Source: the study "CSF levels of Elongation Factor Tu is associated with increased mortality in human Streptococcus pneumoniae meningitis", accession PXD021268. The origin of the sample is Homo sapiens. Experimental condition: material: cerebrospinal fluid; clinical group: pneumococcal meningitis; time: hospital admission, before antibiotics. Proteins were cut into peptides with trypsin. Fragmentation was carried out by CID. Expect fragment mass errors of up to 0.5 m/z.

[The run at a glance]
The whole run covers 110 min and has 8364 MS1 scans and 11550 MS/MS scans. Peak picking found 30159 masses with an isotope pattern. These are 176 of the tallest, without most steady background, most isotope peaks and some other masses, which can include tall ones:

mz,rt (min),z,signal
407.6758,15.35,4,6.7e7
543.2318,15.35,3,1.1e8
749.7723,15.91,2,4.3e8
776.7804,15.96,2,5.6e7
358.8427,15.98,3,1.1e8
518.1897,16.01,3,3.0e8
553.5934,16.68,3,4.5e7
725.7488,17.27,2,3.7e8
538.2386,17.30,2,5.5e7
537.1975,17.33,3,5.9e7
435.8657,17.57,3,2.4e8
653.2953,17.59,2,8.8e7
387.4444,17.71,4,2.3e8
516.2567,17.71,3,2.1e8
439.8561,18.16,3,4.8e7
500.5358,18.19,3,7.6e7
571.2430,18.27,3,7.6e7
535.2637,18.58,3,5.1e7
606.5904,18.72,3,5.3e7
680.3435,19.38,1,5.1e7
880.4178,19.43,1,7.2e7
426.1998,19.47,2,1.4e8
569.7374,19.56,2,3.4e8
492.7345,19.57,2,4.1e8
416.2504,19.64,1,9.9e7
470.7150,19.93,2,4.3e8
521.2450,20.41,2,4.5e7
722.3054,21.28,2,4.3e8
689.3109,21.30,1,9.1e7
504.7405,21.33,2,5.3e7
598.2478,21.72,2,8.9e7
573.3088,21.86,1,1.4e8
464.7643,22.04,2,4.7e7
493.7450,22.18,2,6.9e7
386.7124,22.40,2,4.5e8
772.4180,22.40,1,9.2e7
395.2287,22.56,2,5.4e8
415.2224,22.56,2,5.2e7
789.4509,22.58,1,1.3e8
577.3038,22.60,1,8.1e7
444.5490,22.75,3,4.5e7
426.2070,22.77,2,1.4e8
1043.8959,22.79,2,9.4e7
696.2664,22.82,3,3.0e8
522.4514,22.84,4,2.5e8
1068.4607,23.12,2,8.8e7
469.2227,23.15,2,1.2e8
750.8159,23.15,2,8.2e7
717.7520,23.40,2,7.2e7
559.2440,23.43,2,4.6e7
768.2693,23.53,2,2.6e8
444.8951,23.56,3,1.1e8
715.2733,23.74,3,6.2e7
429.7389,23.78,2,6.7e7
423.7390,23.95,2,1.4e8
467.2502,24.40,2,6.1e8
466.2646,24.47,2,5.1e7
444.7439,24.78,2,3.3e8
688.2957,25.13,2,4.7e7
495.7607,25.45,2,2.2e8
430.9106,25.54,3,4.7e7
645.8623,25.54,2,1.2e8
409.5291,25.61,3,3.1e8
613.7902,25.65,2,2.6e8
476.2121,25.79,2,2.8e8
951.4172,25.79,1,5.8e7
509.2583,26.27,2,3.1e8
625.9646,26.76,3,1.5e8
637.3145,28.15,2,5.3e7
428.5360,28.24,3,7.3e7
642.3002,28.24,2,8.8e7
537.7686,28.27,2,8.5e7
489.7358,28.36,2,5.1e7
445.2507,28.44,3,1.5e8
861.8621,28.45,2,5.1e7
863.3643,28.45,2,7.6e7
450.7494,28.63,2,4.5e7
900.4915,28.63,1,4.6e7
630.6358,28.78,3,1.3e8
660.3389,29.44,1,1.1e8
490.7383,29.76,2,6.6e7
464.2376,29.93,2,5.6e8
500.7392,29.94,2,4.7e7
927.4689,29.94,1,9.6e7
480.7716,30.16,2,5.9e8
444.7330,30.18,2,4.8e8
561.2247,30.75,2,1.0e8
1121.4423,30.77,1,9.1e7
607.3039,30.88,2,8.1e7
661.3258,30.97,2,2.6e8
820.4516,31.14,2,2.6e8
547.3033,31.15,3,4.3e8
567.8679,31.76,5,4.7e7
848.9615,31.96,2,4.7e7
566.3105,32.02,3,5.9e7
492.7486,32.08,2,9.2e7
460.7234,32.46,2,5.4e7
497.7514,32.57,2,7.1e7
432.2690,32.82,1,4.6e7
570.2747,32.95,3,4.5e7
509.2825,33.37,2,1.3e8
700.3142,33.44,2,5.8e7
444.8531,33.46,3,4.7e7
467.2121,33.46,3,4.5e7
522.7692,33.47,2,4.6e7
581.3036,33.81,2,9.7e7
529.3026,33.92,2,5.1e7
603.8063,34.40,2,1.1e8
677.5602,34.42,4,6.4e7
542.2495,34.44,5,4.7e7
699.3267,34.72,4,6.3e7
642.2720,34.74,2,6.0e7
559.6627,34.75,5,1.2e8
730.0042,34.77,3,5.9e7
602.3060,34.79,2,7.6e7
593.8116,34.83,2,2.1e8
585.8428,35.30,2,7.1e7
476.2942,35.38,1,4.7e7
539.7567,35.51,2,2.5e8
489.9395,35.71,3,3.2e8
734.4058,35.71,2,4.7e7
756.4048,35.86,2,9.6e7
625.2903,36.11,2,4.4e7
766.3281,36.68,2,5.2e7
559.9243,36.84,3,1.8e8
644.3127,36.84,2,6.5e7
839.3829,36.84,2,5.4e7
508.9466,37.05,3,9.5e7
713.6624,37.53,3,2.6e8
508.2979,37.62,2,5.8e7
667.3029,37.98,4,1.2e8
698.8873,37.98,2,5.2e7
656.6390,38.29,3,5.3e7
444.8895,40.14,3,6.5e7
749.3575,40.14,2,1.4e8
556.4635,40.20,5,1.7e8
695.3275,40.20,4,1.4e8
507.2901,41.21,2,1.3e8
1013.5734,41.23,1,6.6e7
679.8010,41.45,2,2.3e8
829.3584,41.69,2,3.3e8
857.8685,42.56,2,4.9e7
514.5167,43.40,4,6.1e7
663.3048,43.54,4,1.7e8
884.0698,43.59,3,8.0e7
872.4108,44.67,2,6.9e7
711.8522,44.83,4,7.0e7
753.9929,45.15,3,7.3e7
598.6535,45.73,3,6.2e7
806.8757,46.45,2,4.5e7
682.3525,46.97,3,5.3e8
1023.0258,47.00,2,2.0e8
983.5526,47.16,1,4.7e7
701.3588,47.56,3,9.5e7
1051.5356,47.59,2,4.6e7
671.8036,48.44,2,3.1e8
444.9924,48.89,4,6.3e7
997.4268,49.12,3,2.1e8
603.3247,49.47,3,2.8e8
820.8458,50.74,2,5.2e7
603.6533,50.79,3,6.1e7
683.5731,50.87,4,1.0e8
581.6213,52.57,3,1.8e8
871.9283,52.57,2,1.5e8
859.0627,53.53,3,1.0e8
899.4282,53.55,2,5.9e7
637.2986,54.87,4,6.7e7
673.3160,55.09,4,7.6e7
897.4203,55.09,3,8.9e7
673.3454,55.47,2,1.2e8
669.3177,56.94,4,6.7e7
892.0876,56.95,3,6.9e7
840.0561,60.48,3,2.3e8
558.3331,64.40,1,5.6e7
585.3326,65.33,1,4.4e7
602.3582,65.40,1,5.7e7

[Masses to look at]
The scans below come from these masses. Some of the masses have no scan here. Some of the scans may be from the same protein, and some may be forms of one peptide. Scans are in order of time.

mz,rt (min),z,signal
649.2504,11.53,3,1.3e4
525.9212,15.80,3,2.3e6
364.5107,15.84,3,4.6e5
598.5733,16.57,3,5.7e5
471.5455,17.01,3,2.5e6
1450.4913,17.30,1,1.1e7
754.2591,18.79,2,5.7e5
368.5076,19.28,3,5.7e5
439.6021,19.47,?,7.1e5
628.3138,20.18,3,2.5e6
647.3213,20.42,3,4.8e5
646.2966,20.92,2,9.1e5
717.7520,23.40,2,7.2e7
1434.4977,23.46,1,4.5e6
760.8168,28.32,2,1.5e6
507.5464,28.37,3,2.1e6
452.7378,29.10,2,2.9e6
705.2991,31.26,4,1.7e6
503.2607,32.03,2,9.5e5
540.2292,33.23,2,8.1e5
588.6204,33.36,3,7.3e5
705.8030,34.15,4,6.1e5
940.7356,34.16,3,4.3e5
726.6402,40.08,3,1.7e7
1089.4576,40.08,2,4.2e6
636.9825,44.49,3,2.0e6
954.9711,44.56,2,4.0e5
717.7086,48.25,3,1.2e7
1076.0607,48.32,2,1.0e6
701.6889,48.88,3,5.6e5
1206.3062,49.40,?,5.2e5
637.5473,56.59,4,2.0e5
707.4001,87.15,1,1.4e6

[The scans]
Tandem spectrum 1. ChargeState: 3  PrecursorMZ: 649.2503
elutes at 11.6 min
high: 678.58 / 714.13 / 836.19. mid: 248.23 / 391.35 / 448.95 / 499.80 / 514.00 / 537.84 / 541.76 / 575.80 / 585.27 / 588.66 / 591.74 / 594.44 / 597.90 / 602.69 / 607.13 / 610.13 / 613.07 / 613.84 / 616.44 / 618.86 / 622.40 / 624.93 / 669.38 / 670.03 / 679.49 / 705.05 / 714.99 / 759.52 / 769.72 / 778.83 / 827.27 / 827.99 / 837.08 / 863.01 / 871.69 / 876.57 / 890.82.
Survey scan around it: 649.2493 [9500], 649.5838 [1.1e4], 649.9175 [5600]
Labelled peaks: {"759.52": "y7", "448.95": "y8++ +H", "541.76": "y10++ +AD", "678.58": "y13++ +GSE", "714.13": "y14++ +A", "778.83": "y15++ +E", "836.19": "y16++ +D", "871.69": "y17++ +A", "391.35": "b3 +[Carbamidomethyl]-M[Oxidation]AD", "594.44": "b11++", "669.38": "y13-H2O++", "585.27": "b11-H2O++"}
Ranking:
#1 [Carbamidomethyl]-M[Oxidation]ADEAGSEADHEGTHSTK [0.85]

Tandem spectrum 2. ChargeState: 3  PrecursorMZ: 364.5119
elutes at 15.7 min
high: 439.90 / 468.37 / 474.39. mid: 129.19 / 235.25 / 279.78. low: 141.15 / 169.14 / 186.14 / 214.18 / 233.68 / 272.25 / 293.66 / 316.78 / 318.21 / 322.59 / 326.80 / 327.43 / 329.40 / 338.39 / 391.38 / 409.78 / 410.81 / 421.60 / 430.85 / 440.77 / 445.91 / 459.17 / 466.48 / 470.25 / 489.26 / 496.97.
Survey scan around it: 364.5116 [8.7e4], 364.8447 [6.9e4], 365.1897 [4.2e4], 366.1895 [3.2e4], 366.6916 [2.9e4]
Labelled peaks: {"326.80": "y5++", "439.90": "y7++ +PE", "293.66": "y7+++", "468.37": "y8++ +G", "214.18": "b2 +[Carbamidomethyl]-VG", "129.19": "a1", "186.14": "a2"}
Ranking:
#1 [Carbamidomethyl]-VGPEADKYR [0.65]

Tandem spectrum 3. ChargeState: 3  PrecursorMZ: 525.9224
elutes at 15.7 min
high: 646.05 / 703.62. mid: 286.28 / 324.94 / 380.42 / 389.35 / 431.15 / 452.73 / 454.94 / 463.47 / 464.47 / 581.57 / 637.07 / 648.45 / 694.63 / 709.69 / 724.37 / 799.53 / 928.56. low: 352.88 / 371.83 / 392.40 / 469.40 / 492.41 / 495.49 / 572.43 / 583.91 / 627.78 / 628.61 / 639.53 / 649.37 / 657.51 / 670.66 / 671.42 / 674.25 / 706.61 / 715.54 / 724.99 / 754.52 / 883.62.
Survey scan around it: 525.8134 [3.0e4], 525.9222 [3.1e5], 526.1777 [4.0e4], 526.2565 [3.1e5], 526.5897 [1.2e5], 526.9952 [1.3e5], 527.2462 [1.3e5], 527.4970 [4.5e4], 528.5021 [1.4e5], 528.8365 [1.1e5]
Labelled peaks: {"392.40": "y4", "463.47": "y5 +A", "648.45": "y7 +GK", "324.94": "y7++", "389.35": "y8++ +E", "581.57": "y11++ +LRD", "646.05": "y12++ +E", "703.62": "y13++ +D", "286.28": "b2 +[Carbamidomethyl]-LD", "799.53": "b6", "928.56": "b7 +E", "715.54": "b13++", "380.42": "y8-H2O++", "694.63": "y13-H2O++"}
Ranking:
#1 [Carbamidomethyl]-LDELRDEGKASSAK [0.85]

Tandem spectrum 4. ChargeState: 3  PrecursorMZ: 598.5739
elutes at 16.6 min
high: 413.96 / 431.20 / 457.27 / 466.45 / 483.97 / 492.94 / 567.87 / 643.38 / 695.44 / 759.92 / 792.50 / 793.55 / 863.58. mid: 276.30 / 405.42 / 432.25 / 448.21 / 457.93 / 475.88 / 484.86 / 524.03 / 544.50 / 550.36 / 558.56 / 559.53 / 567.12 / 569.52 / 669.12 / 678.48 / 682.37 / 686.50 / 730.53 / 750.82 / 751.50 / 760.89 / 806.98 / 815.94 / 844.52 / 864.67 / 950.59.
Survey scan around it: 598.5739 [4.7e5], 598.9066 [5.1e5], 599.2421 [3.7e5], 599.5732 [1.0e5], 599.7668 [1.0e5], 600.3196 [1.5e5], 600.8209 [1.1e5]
Labelled peaks: {"276.30": "y2 +EK", "405.42": "y3 +E", "678.48": "y5 +C[Carbamidomethyl]L", "792.50": "y6 +N", "863.58": "y7 +A", "950.59": "y8 +S", "475.88": "y8++", "682.37": "y12++", "431.20": "b3 +RC[Carbamidomethyl]N", "643.38": "b5 +PD", "844.52": "b7 +SN", "466.45": "b8++ +S", "695.44": "b12++", "759.92": "b13++ +E", "524.03": "y9-H2O++", "413.96": "b7-H2O++", "492.94": "b9-H2O++", "686.50": "b12-H2O++", "730.53": "b6 or y13-H2O++", "793.55": "y6 isotope", "864.67": "y7 isotope"}
Ranking:
#1 RC[Carbamidomethyl]NPDSNSANC[Carbamidomethyl]LEEK [0.99]

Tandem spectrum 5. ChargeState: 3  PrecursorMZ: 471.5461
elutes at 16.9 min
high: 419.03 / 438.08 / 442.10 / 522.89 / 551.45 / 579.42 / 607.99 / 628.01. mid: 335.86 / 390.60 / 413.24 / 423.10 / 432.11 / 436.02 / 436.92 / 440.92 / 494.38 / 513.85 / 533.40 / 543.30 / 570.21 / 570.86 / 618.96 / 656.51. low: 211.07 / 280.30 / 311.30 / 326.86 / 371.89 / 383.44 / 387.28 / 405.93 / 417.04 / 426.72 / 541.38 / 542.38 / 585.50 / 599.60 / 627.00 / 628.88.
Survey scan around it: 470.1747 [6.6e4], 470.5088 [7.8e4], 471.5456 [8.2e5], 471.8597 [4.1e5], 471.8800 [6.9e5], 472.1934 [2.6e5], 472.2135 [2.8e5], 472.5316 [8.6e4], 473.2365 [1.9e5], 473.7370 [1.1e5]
Labelled peaks: {"432.11": "y3 +C[Carbamidomethyl]PR", "533.40": "y4 +T", "436.92": "y7++ +TTH", "494.38": "y8++ +D", "522.89": "y9++ +G", "579.42": "y10++ +L", "628.01": "y11++ +P", "419.03": "y11+++", "541.38": "b5", "440.92": "b8++ +TTH", "513.85": "y9-H2O++", "618.96": "y11-H2O++"}
Ranking:
#1 [Carbamidomethyl]-TPLGDTTHTC[Carbamidomethyl]PR [0.65]

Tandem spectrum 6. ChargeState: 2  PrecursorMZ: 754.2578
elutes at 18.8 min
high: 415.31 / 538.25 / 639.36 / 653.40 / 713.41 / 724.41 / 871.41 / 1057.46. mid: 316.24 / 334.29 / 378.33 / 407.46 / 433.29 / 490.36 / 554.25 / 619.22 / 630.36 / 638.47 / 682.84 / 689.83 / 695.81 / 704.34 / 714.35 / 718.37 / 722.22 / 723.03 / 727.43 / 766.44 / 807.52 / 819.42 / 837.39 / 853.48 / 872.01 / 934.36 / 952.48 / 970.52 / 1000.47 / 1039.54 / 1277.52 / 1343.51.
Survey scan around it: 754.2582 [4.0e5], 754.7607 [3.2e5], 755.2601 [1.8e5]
Labelled peaks: {"378.33": "y3 +C[Carbamidomethyl]AK", "538.25": "y4 +C[Carbamidomethyl]", "653.40": "y5 +D", "724.41": "y6 +A", "871.41": "y7 +M[Oxidation]", "1000.47": "y8 +E", "1057.46": "y9 +G", "970.52": "b8", "853.48": "y7-H2O", "1039.54": "y9-H2O", "433.29": "b3-H2O", "490.36": "b4-H2O", "619.22": "b5-H2O", "766.44": "b6-H2O", "837.39": "b7-H2O", "952.48": "b8-H2O", "1343.51": "b11-H2O"}
Ranking:
#1 [Carbamidomethyl]-ETYGEM[Oxidation]ADC[Carbamidomethyl]C[Carbamidomethyl]AK [0.15]
#2 E[Carbamidomethyl]TYGEM[Oxidation]ADC[Carbamidomethyl]C[Carbamidomethyl]AK [0.10]
#3 ETYGE[Carbamidomethyl]M[Oxidation]ADC[Carbamidomethyl]C[Carbamidomethyl]AK [0.10]

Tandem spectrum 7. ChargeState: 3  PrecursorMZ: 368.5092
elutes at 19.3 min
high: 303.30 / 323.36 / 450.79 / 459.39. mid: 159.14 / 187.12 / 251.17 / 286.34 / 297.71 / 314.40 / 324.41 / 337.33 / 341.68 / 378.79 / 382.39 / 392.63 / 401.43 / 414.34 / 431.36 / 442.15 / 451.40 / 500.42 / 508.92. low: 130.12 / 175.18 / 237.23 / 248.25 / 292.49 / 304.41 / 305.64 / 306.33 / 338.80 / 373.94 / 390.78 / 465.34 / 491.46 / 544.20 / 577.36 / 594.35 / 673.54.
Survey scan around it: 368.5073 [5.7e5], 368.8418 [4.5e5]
Labelled peaks: {"175.18": "y1 +R", "303.30": "y2 +Q", "459.39": "y7++", "508.92": "y8++ +V", "187.12": "b2 +SV", "401.43": "b7++", "465.34": "b8++ +Q", "414.34": "y3-NH3", "159.14": "a2", "337.33": "y5++ or b6++", "431.36": "y3 or b4"}
Ranking:
#1 SVDELEQQR [0.90]

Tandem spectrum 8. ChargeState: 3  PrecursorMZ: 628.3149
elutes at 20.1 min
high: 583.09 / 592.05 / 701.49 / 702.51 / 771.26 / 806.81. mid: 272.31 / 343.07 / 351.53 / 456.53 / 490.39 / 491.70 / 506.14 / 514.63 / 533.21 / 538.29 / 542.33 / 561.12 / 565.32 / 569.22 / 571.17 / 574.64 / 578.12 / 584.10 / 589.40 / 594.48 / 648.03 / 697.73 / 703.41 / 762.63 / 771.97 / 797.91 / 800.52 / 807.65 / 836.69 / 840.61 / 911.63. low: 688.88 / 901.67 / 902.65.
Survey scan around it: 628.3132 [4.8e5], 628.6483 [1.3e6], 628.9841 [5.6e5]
Labelled peaks: {"701.49": "y7", "351.53": "y7++", "800.52": "y8 +V", "901.67": "y9 +T", "648.03": "y12++ +KHQ", "697.73": "y13++ +V", "771.26": "y14++ +F", "806.81": "y15++ +A", "538.29": "y15+++", "272.31": "b3 +GDV", "490.39": "b5 +AF", "589.40": "b6 +V", "491.70": "b9++ +KHQ", "542.33": "b10++ +T", "592.05": "b11++ +V", "840.61": "b16++", "836.69": "b8-H2O", "583.09": "b11-H2O++", "702.51": "y7 isotope"}
Ranking:
#1 GDVAFVKHQTVPQNTGGK [0.99]

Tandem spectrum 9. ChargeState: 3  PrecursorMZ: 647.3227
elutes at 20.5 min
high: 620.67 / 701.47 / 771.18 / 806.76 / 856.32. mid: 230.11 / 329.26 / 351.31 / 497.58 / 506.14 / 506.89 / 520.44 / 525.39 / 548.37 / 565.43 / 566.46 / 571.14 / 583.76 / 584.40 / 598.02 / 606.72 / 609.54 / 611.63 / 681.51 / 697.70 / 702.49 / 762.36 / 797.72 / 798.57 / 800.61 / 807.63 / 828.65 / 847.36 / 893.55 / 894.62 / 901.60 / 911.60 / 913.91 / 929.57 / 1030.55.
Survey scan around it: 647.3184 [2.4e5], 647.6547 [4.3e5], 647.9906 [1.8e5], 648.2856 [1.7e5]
Against scan 8, this peptide measures about 57.02 Da heavier. The peaks in common include that scan's y7, y7++, y8, y9, y13++, y14++ and y15++. Moved by the same mass, divided by the ion's charge: that scan's b3 to 329.26, b9++ to 520.44, b11++ to 620.67.
Labelled peaks: {"701.47": "y7", "351.31": "y7++", "800.61": "y8 +V", "901.60": "y9 +T", "583.76": "y11++ +HQ", "697.70": "y13++ +VK", "771.18": "y14++ +F", "806.76": "y15++ +A", "856.32": "y16++ +V", "913.91": "y17++ +D", "609.54": "y17+++", "230.11": "b2 +[Carbamidomethyl]-GD", "329.26": "b3 +V", "911.60": "b8", "520.44": "b9++ +Q", "620.67": "b11++ +TV", "797.72": "y15-H2O++", "893.55": "b8-H2O", "611.63": "b11-H2O++", "571.14": "b10++ or y16+++", "702.49": "y7 isotope"}
Ranking:
#1 [Carbamidomethyl]-GDVAFVKHQTVPQNTGGK [0.65]
#2 GD[Carbamidomethyl]VAFVKHQTVPQNTGGK [0.20]

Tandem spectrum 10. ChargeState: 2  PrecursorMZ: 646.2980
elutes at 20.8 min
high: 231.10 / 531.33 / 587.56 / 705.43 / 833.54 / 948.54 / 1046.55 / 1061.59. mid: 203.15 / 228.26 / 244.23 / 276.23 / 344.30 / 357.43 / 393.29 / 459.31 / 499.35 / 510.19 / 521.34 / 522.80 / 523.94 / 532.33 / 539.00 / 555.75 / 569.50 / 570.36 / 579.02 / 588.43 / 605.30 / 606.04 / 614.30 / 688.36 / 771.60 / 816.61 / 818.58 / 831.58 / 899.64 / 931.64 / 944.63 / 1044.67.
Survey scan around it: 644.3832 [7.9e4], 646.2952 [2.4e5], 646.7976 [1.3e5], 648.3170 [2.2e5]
Labelled peaks: {"393.29": "y3 +M[Oxidation]QV", "521.34": "y4 +Q", "705.43": "y6 +PS", "833.54": "y7 +K", "948.54": "y8 +D", "1061.59": "y9 +I", "531.33": "y9++", "231.10": "b2 +TE", "344.30": "b3 +I", "459.31": "b4 +D", "771.60": "b7 +KPS", "899.64": "b8 +Q", "1046.55": "b9 +M[Oxidation]", "228.26": "y2-H2O", "688.36": "y6-NH3", "1044.67": "y9-NH3", "203.15": "a2"}
Ranking:
#1 TEIDKPSQM[Oxidation]QV [0.99]

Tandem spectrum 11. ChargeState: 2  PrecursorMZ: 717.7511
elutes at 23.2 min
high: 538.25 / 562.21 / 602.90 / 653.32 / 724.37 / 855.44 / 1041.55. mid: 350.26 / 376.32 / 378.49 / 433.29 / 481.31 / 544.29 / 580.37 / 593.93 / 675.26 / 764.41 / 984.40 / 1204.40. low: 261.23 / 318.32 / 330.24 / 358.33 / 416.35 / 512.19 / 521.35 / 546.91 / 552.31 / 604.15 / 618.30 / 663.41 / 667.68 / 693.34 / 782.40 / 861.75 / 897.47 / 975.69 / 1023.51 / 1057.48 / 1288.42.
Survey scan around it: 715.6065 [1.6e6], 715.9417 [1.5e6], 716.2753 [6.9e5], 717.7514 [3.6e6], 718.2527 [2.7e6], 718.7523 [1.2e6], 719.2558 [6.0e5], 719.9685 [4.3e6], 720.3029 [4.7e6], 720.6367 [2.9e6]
Labelled peaks: {"378.49": "y3 +C[Carbamidomethyl]AK", "538.25": "y4 +C[Carbamidomethyl]", "653.32": "y5 +D", "724.37": "y6 +A", "855.44": "y7 +M", "984.40": "y8 +E", "1041.55": "y9 +G", "1204.40": "y10 +Y", "602.90": "y10++", "580.37": "b5", "782.40": "b7 +MA", "897.47": "b8 +D", "1057.48": "b9 +C[Carbamidomethyl]", "1023.51": "y9-H2O", "593.93": "y10-H2O++", "376.32": "b3-H2O", "433.29": "b4-H2O", "562.21": "b5-H2O", "693.34": "b6-H2O", "764.41": "b7-H2O", "552.31": "a5"}
Ranking:
#1 ETYGEMADC[Carbamidomethyl]C[Carbamidomethyl]AK [0.99]

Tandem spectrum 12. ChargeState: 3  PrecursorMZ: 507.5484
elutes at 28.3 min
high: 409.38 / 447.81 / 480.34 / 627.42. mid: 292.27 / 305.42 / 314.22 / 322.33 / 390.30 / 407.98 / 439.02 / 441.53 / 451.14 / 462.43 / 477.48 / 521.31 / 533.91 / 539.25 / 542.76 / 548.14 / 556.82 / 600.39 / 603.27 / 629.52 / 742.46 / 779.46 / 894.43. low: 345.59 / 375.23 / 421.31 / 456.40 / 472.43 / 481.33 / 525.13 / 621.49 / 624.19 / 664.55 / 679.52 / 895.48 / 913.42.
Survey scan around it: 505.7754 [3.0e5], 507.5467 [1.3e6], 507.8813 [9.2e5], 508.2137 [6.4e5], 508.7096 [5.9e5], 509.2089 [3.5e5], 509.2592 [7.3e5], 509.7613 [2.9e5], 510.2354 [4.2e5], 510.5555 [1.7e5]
Labelled peaks: {"322.33": "y2 +FR", "409.38": "y3 +S", "480.34": "y4 +A", "627.42": "y5 +F", "314.22": "y5++", "742.46": "y6 +D", "679.52": "y11++", "292.27": "b2 +YK", "421.31": "b3 +E", "779.46": "b6 +END", "390.30": "b6++", "894.43": "b7 +D", "447.81": "b7++", "521.31": "b8++ +F", "556.82": "b9++ +A", "600.39": "b10++ +S", "462.43": "y4-H2O", "477.48": "y8-H2O++", "439.02": "b7-H2O++", "481.33": "y4 isotope", "895.48": "b7 isotope"}
Ranking:
#1 YKEENDDFASFR [0.99]

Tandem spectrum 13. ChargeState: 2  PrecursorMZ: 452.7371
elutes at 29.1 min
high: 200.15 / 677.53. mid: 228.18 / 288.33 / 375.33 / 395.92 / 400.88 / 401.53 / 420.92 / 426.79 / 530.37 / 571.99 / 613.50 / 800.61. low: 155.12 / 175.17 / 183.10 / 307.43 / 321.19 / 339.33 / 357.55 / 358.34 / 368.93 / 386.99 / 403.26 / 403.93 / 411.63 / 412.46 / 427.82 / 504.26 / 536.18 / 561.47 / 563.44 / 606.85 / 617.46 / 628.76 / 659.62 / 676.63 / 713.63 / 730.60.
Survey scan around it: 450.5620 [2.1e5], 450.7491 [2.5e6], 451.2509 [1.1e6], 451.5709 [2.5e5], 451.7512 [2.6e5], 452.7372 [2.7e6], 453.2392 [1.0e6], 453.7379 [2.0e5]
Labelled peaks: {"175.17": "y1 +R", "288.33": "y2 +L", "401.53": "y3 +I", "530.37": "y4 +E", "677.53": "y5 +M[Oxidation]", "339.33": "y5++", "395.92": "y6++ +I", "228.18": "b2 +NI", "375.33": "b3 +M[Oxidation]", "617.46": "b5 +EI", "730.60": "b6 +L", "200.15": "a2"}
Ranking:
#1 NIM[Oxidation]EILR [0.99]

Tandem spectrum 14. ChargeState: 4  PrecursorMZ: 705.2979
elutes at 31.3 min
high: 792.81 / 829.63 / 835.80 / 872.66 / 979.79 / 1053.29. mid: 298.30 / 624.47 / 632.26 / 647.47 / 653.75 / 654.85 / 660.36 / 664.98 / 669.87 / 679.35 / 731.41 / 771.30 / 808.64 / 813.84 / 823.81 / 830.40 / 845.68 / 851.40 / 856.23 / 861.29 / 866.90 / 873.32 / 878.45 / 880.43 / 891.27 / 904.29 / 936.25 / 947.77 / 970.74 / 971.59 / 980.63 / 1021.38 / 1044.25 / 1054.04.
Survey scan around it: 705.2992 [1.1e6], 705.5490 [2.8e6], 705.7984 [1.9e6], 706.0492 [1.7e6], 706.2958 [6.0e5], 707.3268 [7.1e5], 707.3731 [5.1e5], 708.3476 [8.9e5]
Labelled peaks: {"856.23": "y14++", "936.25": "y15++ +C[Carbamidomethyl]", "979.79": "y16++ +S", "653.75": "y16+++", "1053.29": "y17++ +F", "792.81": "y20+++ +GNV", "835.80": "y21+++ +Q", "878.45": "y22+++ +Q", "647.47": "b11++", "880.43": "b15-H2O++"}
Ranking:
#1 WQQGNVFSC[Carbamidomethyl]SVM[Oxidation]HEALHN[Deamidated]HYTQK [0.25]
#2 WQEGNVFSC[Carbamidomethyl]SVM[Oxidation]HEALHNHYTQK [0.25]
#3 WQQGNVFSC[Carbamidomethyl]SVM[Oxidation]HEALHNHYTQ[Deamidated]K [0.15]
#4 WQQGN[Deamidated]VFSC[Carbamidomethyl]SVM[Oxidation]HEALHNHYTQK [0.05]

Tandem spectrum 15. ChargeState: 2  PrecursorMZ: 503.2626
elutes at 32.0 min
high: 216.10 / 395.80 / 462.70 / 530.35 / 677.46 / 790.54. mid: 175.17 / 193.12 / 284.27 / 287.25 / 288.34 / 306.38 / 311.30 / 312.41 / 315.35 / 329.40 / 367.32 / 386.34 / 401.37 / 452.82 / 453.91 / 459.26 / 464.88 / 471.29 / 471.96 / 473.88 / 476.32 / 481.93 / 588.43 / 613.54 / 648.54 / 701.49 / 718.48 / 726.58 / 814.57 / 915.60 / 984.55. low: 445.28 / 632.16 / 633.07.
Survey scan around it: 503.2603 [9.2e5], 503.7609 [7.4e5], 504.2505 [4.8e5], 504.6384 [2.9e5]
Against scan 13, this peptide measures about 101.05 Da heavier. Recurring here: that scan's y1, y2, y3, y4, y5 and y6++. Shifted by that mass: that scan's b2 to 329.40 (b3 here), b3 to 476.32 (b4 here), b5 to 718.48 (b6 here).
Labelled peaks: {"175.17": "y1 +R", "288.34": "y2 +L", "401.37": "y3 +I", "530.35": "y4 +E", "677.46": "y5 +M[Oxidation]", "790.54": "y6 +I", "395.80": "y6++", "452.82": "y7++ +N", "216.10": "b2 +TN", "329.40": "b3 +I", "476.32": "b4 +M[Oxidation]", "718.48": "b6 +EI", "311.30": "b3-H2O", "459.26": "b4-NH3", "588.43": "b5-NH3", "701.49": "b6-NH3", "814.57": "b7-NH3"}
Ranking:
#1 TNIM[Oxidation]EILR [0.99]

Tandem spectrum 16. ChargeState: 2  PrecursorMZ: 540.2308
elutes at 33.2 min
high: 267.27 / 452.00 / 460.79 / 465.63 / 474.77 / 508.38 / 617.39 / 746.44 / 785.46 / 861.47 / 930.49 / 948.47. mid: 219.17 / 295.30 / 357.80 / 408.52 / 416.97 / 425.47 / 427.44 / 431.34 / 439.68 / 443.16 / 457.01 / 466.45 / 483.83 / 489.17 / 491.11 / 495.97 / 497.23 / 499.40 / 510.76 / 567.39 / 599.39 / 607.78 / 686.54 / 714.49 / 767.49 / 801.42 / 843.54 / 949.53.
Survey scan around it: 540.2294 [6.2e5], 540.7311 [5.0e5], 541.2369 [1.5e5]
Labelled peaks: {"219.17": "y2 +SL", "785.46": "y8", "295.30": "b2 +FF", "489.17": "b4 +GH", "617.39": "b6 +GA", "746.44": "b7 +E", "861.47": "b8 +D", "431.34": "b8++", "948.47": "b9 +S", "474.77": "b9++", "599.39": "b6-H2O", "930.49": "b9-H2O", "267.27": "a2", "949.53": "b9 isotope"}
Ranking:
#1 FFGHGAEDSL [0.99]

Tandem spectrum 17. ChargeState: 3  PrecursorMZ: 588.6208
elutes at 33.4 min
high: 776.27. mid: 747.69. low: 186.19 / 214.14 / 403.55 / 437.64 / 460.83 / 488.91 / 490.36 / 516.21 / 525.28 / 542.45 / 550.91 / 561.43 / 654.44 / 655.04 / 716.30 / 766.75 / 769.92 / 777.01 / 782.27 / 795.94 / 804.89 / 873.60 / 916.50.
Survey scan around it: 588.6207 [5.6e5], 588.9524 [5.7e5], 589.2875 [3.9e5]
Labelled peaks: {"654.44": "y11++", "747.69": "y12++ +W", "214.14": "b2 +[Carbamidomethyl]-GV", "186.19": "a2", "776.27": "y6 or y13++"}
Ranking:
#1 [Carbamidomethyl]-GVGWSHPLPQC[Carbamidomethyl]EIVK [0.35]

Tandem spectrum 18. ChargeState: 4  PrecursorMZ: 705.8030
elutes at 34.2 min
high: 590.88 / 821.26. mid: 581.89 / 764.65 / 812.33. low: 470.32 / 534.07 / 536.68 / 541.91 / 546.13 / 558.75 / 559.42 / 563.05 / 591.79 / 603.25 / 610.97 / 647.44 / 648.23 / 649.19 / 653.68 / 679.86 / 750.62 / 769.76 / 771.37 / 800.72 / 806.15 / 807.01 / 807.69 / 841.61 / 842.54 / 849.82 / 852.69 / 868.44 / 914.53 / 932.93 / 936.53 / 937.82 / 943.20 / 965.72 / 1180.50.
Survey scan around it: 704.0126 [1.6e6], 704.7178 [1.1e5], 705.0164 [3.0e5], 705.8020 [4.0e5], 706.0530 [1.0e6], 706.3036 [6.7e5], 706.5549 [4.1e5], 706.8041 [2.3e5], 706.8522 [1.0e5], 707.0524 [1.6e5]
Labelled peaks: {"1180.50": "y10", "590.88": "y10++", "647.44": "y11++ +L", "764.65": "b15++", "821.26": "b16++ +L", "943.20": "b18++ +PM[Oxidation]", "581.89": "y10-H2O++", "932.93": "y17-H2O++", "603.25": "a6"}
Ranking:
#1 DHSHGPPLPQGPPPLLPM[Oxidation]SC[Carbamidomethyl]SSC[Carbamidomethyl]QHA [0.90]

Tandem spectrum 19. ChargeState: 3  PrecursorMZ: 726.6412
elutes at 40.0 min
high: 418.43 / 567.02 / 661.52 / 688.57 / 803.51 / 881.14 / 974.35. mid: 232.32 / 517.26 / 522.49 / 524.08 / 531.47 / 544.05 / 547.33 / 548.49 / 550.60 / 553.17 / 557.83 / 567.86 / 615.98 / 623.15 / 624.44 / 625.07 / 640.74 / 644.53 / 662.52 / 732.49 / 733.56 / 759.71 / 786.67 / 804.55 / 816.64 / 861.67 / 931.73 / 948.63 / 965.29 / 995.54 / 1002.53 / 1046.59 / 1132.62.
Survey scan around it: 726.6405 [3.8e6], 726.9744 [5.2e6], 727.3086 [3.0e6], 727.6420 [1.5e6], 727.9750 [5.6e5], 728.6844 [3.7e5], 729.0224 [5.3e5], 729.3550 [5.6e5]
Labelled peaks: {"232.32": "y2 +GR", "418.43": "y3 +W", "547.33": "y4 +E", "661.52": "y5 +N", "732.49": "y6 +A", "803.51": "y7 +A", "1046.59": "y9 +DQ", "524.08": "y9++", "615.98": "y11++ +LA", "948.63": "b9", "531.47": "b10++ +L", "1132.62": "b11 +A", "567.02": "b11++", "624.44": "b12++ +D", "688.57": "b13++ +Q", "759.71": "b15++ +AA", "816.64": "b16++ +N", "881.14": "b17++ +E", "974.35": "b18++ +W", "1002.53": "b19++ +G", "550.60": "y10-H2O++", "522.49": "b10-H2O++", "557.83": "b11-H2O++", "662.52": "y5 isotope", "733.56": "y6 isotope", "804.55": "y7 isotope"}
Ranking:
#1 FFGHGAEDSLADQAANEWGR [0.99]

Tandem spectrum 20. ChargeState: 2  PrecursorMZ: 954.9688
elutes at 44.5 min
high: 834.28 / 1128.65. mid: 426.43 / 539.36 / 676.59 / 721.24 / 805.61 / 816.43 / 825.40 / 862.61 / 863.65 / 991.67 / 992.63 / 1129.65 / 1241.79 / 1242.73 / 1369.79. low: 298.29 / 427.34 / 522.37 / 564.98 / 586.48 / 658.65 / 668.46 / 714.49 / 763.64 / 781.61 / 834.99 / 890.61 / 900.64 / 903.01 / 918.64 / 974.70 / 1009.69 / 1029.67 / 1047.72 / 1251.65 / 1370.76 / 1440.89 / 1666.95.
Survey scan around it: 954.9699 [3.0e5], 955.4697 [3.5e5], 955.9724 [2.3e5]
Labelled peaks: {"658.65": "y5", "805.61": "y6 +F", "862.61": "y7 +G", "991.67": "y8 +E", "1128.65": "y9 +H", "564.98": "y9++", "1241.79": "y10 +I", "1369.79": "y11 +Q", "1440.89": "y12 +A", "721.24": "y12++", "1666.95": "y14 +PE", "834.28": "y14++", "668.46": "b6", "781.61": "b7 +I", "918.64": "b8 +H", "1047.72": "b9 +E", "1251.65": "b11 +GF", "974.70": "y8-NH3", "676.59": "y11-H2O++", "522.37": "b5-H2O", "763.64": "b7-H2O", "900.64": "b8-H2O", "1029.67": "b9-H2O", "825.40": "y14-H2O++ or y14-NH3++", "863.65": "y7 isotope", "992.63": "y8 isotope", "1129.65": "y9 isotope", "1242.73": "y10 isotope", "1370.76": "y11 isotope"}
Ranking:
#1 EIPEAQIHEGFQELLR [0.99]

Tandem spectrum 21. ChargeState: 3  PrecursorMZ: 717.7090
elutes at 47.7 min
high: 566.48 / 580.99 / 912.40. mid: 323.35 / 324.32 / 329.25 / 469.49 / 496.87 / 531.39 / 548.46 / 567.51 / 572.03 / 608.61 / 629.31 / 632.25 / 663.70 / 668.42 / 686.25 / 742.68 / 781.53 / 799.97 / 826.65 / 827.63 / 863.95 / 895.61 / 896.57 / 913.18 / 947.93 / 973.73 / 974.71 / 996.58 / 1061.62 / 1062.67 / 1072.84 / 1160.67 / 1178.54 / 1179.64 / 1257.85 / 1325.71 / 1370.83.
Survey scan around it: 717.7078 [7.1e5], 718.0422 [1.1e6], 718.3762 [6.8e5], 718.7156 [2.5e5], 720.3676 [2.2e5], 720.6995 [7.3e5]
Labelled peaks: {"469.49": "y4", "566.48": "y5 +P", "826.65": "y7 +LF", "973.73": "y8 +F", "1072.84": "y9 +V", "629.31": "y11++ +PS", "1370.83": "y13 +GG", "686.25": "y13++", "742.68": "y14++ +L", "863.95": "y16++ +EL", "912.40": "y17++ +P", "608.61": "y17+++", "947.93": "y18++ +A", "632.25": "y18+++", "329.25": "b3 +C[Carbamidomethyl]PA", "668.42": "b6 +PEL", "781.53": "b7 +L", "895.61": "b9 +GG", "496.87": "b10++ +P", "1325.71": "b13 +SVF", "663.70": "b13++", "548.46": "y5-H2O", "1061.62": "b11-H2O", "531.39": "b11-H2O++", "1160.67": "b12-H2O", "567.51": "y5 isotope", "827.63": "y7 isotope", "896.57": "b9 isotope", "974.71": "y8 isotope", "1062.67": "b11-H2O isotope"}
Ranking:
#1 C[Carbamidomethyl]PAPELLGGPSVFLFPPKPK [0.99]

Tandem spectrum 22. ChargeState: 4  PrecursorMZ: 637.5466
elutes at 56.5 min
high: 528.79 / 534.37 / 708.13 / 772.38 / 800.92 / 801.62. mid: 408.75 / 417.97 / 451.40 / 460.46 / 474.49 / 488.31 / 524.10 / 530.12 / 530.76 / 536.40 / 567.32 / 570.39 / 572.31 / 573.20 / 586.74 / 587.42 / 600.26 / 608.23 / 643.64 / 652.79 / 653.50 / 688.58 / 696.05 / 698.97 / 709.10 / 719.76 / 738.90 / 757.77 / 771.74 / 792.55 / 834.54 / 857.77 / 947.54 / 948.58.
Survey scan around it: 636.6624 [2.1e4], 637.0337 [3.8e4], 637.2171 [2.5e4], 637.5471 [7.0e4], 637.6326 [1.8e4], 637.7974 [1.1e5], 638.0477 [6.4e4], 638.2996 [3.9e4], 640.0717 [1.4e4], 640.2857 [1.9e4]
Labelled peaks: {"488.31": "y4", "586.74": "y10++", "643.64": "y11++ +L", "708.13": "y12++ +E", "800.92": "y13++ +W", "534.37": "y13+++", "572.31": "y14+++ +I", "834.54": "b8", "417.97": "b8++", "947.54": "b9 +I", "474.49": "b9++", "567.32": "b10++ +W", "688.58": "b12++ +EL", "600.26": "y5-NH3", "698.97": "y12-H2O++", "857.77": "y14++ or b15-H2O++", "948.58": "b9 isotope"}
Ranking:
#1 SM[Oxidation]GGKEDLIWELLN[Deamidated]QAQEHFGK [0.45]
#2 SM[Oxidation]GGKEDLIWELLNQ[Deamidated]AQEHFGK [0.30]
#3 SM[Oxidation]GGKEDLIWELLNQAQ[Deamidated]EHFGK [0.15]

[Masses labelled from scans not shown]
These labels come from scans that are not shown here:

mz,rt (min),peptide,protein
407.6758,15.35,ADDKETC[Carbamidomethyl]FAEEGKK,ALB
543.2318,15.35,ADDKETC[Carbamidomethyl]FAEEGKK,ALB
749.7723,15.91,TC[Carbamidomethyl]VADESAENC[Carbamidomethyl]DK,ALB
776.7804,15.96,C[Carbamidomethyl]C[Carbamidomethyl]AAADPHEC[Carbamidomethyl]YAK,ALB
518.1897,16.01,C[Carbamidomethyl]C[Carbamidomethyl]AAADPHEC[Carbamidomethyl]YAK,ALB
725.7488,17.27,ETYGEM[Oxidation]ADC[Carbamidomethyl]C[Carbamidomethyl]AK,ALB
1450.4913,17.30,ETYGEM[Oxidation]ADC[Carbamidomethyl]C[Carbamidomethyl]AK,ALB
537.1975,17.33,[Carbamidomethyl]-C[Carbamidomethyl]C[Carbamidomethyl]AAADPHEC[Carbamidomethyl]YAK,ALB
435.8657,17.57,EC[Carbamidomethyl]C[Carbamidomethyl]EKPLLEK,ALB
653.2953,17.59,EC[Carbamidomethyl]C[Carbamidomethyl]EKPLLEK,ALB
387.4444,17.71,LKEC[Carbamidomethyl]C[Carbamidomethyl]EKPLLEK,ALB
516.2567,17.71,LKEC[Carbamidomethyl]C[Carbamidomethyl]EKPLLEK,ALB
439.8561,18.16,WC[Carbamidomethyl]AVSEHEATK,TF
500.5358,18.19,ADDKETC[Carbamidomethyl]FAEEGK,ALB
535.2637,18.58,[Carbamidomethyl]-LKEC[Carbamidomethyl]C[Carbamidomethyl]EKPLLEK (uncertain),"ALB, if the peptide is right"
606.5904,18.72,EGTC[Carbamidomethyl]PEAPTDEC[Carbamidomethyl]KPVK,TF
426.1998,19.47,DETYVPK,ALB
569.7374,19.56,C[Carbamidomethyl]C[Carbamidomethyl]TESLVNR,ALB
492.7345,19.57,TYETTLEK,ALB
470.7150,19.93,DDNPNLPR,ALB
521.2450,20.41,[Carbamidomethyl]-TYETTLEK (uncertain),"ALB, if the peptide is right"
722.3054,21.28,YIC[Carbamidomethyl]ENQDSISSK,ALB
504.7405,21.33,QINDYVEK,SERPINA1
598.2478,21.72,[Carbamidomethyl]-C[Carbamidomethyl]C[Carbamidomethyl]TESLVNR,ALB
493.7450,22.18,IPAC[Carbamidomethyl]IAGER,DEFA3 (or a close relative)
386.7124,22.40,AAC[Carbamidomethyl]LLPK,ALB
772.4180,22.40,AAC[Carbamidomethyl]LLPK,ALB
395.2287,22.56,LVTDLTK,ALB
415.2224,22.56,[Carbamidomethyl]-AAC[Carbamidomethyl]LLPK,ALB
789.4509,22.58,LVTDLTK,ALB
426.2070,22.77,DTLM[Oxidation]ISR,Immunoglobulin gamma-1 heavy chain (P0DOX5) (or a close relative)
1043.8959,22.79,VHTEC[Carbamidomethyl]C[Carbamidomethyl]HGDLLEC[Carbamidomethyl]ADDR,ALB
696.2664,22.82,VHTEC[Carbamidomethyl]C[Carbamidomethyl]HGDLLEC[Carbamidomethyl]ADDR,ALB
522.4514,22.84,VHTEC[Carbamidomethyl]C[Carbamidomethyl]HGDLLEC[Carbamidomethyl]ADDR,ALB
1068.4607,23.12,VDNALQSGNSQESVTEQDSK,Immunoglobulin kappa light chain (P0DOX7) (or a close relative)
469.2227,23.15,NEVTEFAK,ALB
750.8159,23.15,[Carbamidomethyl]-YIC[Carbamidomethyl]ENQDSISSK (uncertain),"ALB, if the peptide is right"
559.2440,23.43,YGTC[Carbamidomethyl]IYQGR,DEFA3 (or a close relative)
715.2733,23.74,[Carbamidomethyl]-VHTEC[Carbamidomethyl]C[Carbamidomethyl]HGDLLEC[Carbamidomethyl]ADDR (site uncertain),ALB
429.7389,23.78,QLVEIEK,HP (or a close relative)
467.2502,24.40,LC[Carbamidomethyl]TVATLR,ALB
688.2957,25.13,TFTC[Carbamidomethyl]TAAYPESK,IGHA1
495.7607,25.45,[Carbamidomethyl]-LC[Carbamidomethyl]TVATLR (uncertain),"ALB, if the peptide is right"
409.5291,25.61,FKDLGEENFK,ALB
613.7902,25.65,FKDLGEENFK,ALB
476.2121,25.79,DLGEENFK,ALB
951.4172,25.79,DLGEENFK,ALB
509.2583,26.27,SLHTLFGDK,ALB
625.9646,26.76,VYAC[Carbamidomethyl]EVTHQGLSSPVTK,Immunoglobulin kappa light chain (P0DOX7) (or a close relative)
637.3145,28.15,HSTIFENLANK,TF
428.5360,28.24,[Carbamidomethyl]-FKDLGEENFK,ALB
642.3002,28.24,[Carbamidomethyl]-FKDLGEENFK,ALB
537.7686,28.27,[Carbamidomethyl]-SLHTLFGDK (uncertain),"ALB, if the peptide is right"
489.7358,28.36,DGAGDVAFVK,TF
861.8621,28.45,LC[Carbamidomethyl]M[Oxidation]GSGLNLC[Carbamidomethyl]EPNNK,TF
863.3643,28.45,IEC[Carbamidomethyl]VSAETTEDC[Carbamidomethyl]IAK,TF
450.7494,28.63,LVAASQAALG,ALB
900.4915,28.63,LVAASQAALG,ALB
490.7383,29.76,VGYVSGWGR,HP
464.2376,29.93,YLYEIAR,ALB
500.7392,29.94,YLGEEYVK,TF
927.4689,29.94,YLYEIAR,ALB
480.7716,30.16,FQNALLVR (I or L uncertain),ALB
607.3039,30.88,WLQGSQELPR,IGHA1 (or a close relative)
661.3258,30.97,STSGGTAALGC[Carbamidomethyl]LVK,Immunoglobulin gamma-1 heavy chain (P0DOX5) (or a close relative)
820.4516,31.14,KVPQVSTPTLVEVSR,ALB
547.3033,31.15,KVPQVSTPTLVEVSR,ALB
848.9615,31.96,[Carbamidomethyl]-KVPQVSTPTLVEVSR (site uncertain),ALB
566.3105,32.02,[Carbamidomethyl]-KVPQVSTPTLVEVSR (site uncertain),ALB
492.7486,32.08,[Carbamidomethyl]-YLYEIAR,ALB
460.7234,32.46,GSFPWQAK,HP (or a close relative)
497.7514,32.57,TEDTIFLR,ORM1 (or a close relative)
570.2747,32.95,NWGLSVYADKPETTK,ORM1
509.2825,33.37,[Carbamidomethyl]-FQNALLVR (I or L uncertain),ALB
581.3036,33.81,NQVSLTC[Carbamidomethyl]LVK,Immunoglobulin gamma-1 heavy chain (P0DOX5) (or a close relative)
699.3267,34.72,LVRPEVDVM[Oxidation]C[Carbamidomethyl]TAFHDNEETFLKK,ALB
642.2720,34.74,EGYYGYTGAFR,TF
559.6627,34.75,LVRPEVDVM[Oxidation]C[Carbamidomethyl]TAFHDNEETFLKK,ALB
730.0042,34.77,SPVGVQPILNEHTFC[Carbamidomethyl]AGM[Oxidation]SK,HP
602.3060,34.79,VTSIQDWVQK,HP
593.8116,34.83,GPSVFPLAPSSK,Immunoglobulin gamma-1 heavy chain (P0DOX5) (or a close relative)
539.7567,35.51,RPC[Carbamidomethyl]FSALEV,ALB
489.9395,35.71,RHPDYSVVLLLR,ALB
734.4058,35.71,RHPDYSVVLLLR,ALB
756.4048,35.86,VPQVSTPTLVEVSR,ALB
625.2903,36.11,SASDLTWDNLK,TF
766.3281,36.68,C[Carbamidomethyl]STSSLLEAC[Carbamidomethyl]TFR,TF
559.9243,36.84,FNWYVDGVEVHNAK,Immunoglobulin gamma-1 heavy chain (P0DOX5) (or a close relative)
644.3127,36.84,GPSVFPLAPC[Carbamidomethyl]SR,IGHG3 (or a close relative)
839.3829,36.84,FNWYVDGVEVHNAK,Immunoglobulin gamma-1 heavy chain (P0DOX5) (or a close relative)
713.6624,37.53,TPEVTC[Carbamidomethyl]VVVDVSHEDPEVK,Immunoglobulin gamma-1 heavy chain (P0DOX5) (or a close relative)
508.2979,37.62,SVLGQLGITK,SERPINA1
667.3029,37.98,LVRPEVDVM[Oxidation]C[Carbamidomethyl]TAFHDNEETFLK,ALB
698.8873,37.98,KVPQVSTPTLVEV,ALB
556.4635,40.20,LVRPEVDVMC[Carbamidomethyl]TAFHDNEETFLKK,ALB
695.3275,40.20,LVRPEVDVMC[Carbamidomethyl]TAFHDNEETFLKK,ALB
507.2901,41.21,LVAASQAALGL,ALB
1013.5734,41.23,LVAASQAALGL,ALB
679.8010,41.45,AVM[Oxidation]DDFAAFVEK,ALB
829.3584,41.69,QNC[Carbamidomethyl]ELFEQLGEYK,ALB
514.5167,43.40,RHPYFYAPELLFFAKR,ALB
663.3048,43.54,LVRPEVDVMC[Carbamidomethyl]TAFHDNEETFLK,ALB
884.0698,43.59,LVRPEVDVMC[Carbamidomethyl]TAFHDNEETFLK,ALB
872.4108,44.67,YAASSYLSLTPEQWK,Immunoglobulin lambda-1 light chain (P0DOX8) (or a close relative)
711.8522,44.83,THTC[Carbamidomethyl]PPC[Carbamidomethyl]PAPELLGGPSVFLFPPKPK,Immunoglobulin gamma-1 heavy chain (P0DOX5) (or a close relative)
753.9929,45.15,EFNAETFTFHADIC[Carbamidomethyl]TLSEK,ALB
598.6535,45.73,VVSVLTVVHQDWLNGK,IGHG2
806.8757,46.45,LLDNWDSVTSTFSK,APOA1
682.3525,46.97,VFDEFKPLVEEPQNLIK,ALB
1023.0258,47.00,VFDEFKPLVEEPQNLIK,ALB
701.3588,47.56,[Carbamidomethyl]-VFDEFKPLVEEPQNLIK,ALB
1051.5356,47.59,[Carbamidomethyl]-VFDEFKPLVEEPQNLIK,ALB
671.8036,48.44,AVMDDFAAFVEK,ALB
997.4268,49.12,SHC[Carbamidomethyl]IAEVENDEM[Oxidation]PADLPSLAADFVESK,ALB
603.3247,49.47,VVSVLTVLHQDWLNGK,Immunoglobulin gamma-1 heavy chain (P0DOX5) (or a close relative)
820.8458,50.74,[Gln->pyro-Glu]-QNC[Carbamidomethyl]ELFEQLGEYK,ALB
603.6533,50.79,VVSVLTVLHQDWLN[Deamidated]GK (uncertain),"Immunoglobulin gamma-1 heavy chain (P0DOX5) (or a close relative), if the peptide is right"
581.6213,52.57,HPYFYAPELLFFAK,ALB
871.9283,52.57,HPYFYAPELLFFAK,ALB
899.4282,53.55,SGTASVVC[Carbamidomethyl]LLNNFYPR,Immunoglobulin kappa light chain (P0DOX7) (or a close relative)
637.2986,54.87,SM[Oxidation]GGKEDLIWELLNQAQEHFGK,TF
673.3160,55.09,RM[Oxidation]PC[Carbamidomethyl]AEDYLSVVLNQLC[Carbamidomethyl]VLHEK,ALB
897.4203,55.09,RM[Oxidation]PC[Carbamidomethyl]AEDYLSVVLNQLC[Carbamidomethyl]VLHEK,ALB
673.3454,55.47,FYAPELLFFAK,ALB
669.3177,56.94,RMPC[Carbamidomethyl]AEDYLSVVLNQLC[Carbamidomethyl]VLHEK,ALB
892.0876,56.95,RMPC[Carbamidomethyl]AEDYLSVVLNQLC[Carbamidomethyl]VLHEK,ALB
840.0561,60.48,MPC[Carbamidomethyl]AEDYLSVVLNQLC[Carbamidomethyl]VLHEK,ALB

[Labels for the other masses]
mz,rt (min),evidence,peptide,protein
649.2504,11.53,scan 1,[Carbamidomethyl]-M[Oxidation]ADEAGSEADHEGTHSTK,FGA
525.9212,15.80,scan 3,[Carbamidomethyl]-LDELRDEGKASSAK,ALB
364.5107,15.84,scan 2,[Carbamidomethyl]-VGPEADKYR (uncertain),"FGG, if the peptide is right"
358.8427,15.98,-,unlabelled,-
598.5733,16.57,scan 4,RC[Carbamidomethyl]NPDSNSANC[Carbamidomethyl]LEEK,SRGN
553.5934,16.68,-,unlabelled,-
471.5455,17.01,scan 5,[Carbamidomethyl]-TPLGDTTHTC[Carbamidomethyl]PR (uncertain),"IGHG3, if the peptide is right"
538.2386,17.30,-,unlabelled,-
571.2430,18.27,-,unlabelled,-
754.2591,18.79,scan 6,[Carbamidomethyl]-ETYGEM[Oxidation]ADC[Carbamidomethyl]C[Carbamidomethyl]AK (only a guess),"ALB, if the peptide is right"
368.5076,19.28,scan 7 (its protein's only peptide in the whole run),SVDELEQQR,VWF (rests on one peptide)
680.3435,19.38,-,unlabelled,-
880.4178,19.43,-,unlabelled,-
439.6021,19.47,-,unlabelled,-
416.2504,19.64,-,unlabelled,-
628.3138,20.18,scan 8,GDVAFVKHQTVPQNTGGK,TF
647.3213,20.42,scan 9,[Carbamidomethyl]-GDVAFVKHQTVPQNTGGK (site uncertain),TF
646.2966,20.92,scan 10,TEIDKPSQM[Oxidation]QV,FN1
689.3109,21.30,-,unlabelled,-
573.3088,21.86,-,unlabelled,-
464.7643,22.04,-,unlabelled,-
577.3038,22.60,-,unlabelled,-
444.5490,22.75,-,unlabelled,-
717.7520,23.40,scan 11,ETYGEMADC[Carbamidomethyl]C[Carbamidomethyl]AK,ALB
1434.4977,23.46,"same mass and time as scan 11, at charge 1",ETYGEMADC[Carbamidomethyl]C[Carbamidomethyl]AK,ALB
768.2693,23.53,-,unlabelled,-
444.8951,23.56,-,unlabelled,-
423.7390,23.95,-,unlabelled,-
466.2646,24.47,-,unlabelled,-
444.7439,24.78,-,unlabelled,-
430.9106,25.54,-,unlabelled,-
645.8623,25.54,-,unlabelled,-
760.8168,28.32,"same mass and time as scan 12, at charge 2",YKEENDDFASFR,HRG
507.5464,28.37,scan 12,YKEENDDFASFR,HRG
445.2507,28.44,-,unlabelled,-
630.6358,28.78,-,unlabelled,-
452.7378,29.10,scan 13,NIM[Oxidation]EILR,FGA
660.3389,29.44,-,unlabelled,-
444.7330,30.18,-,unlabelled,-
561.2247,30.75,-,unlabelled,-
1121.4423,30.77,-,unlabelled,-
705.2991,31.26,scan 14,WQQGNVFSC[Carbamidomethyl]SVM[Oxidation]HEALHN[Deamidated]HYTQK (only a guess),"Immunoglobulin gamma-1 heavy chain (P0DOX5) (or a close relative), if the peptide is right"
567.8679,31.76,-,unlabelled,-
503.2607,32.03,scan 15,TNIM[Oxidation]EILR,FGA
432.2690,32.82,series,"likely an ethoxylated polymer, in a series with steps of C2H4O",-
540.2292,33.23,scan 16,FFGHGAEDSL,SAA1
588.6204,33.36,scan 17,[Carbamidomethyl]-GVGWSHPLPQC[Carbamidomethyl]EIVK (only a guess),"C4BPA, if the peptide is right"
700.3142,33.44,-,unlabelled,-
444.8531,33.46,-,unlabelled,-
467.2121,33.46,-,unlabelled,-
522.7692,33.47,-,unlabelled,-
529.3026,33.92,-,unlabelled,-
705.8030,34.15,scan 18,DHSHGPPLPQGPPPLLPM[Oxidation]SC[Carbamidomethyl]SSC[Carbamidomethyl]QHA,HRG
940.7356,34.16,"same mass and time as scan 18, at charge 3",DHSHGPPLPQGPPPLLPM[Oxidation]SC[Carbamidomethyl]SSC[Carbamidomethyl]QHA,HRG
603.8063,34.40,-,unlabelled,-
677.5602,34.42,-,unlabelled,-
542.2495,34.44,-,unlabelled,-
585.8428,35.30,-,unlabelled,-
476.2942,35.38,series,"likely an ethoxylated polymer, in a series with steps of C2H4O",-
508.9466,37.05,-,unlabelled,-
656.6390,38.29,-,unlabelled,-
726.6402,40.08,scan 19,FFGHGAEDSLADQAANEWGR,SAA1
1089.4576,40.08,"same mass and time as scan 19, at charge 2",FFGHGAEDSLADQAANEWGR,SAA1
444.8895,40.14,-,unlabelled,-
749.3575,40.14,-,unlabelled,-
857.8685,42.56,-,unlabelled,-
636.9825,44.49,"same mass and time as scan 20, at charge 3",EIPEAQIHEGFQELLR,SERPINA1
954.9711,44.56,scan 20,EIPEAQIHEGFQELLR,SERPINA1
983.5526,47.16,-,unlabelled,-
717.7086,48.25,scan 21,C[Carbamidomethyl]PAPELLGGPSVFLFPPKPK,Immunoglobulin gamma-1 heavy chain (P0DOX5) (or a close relative)
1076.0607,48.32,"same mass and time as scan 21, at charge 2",C[Carbamidomethyl]PAPELLGGPSVFLFPPKPK,Immunoglobulin gamma-1 heavy chain (P0DOX5) (or a close relative)
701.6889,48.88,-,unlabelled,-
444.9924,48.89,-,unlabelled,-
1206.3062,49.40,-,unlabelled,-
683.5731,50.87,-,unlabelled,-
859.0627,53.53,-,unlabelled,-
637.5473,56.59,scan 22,SM[Oxidation]GGKEDLIWELLN[Deamidated]QAQEHFGK (site uncertain),TF
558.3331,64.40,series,"likely an ethoxylated polymer, in a series with steps of C2H4O",-
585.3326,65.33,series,"likely an ethoxylated polymer, in a series with steps of C2H4O",-
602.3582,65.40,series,"likely an ethoxylated polymer, in a series with steps of C2H4O",-
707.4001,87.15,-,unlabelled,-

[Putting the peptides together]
- Scans 1, 13 and 15: 3 peptides of Fibrinogen alpha chain (FGA, P02671). These scans cover residues 107-114 and 603-620 of its 866 residues.
- Scans 3 and 11: 2 peptides of Albumin (ALB, P02768). These scans cover residues 106-117 and 206-219 of its 609 residues. Scan 6 may belong here too.
- Scans 8, 9 and 22: 2 peptides of Serotransferrin (TF, P02787). These scans cover residues 274-295 and 547-564 of its 698 residues.
- Scans 12 and 18: 2 peptides of Histidine-rich glycoprotein (HRG, P04196). These scans cover residues 165-176 and 305-330 of its 525 residues.
- Scans 16 and 19: 2 peptides of Serum amyloid A-1 protein (SAA1, P0DJI8). These scans cover residues 86-105 of its 122 residues.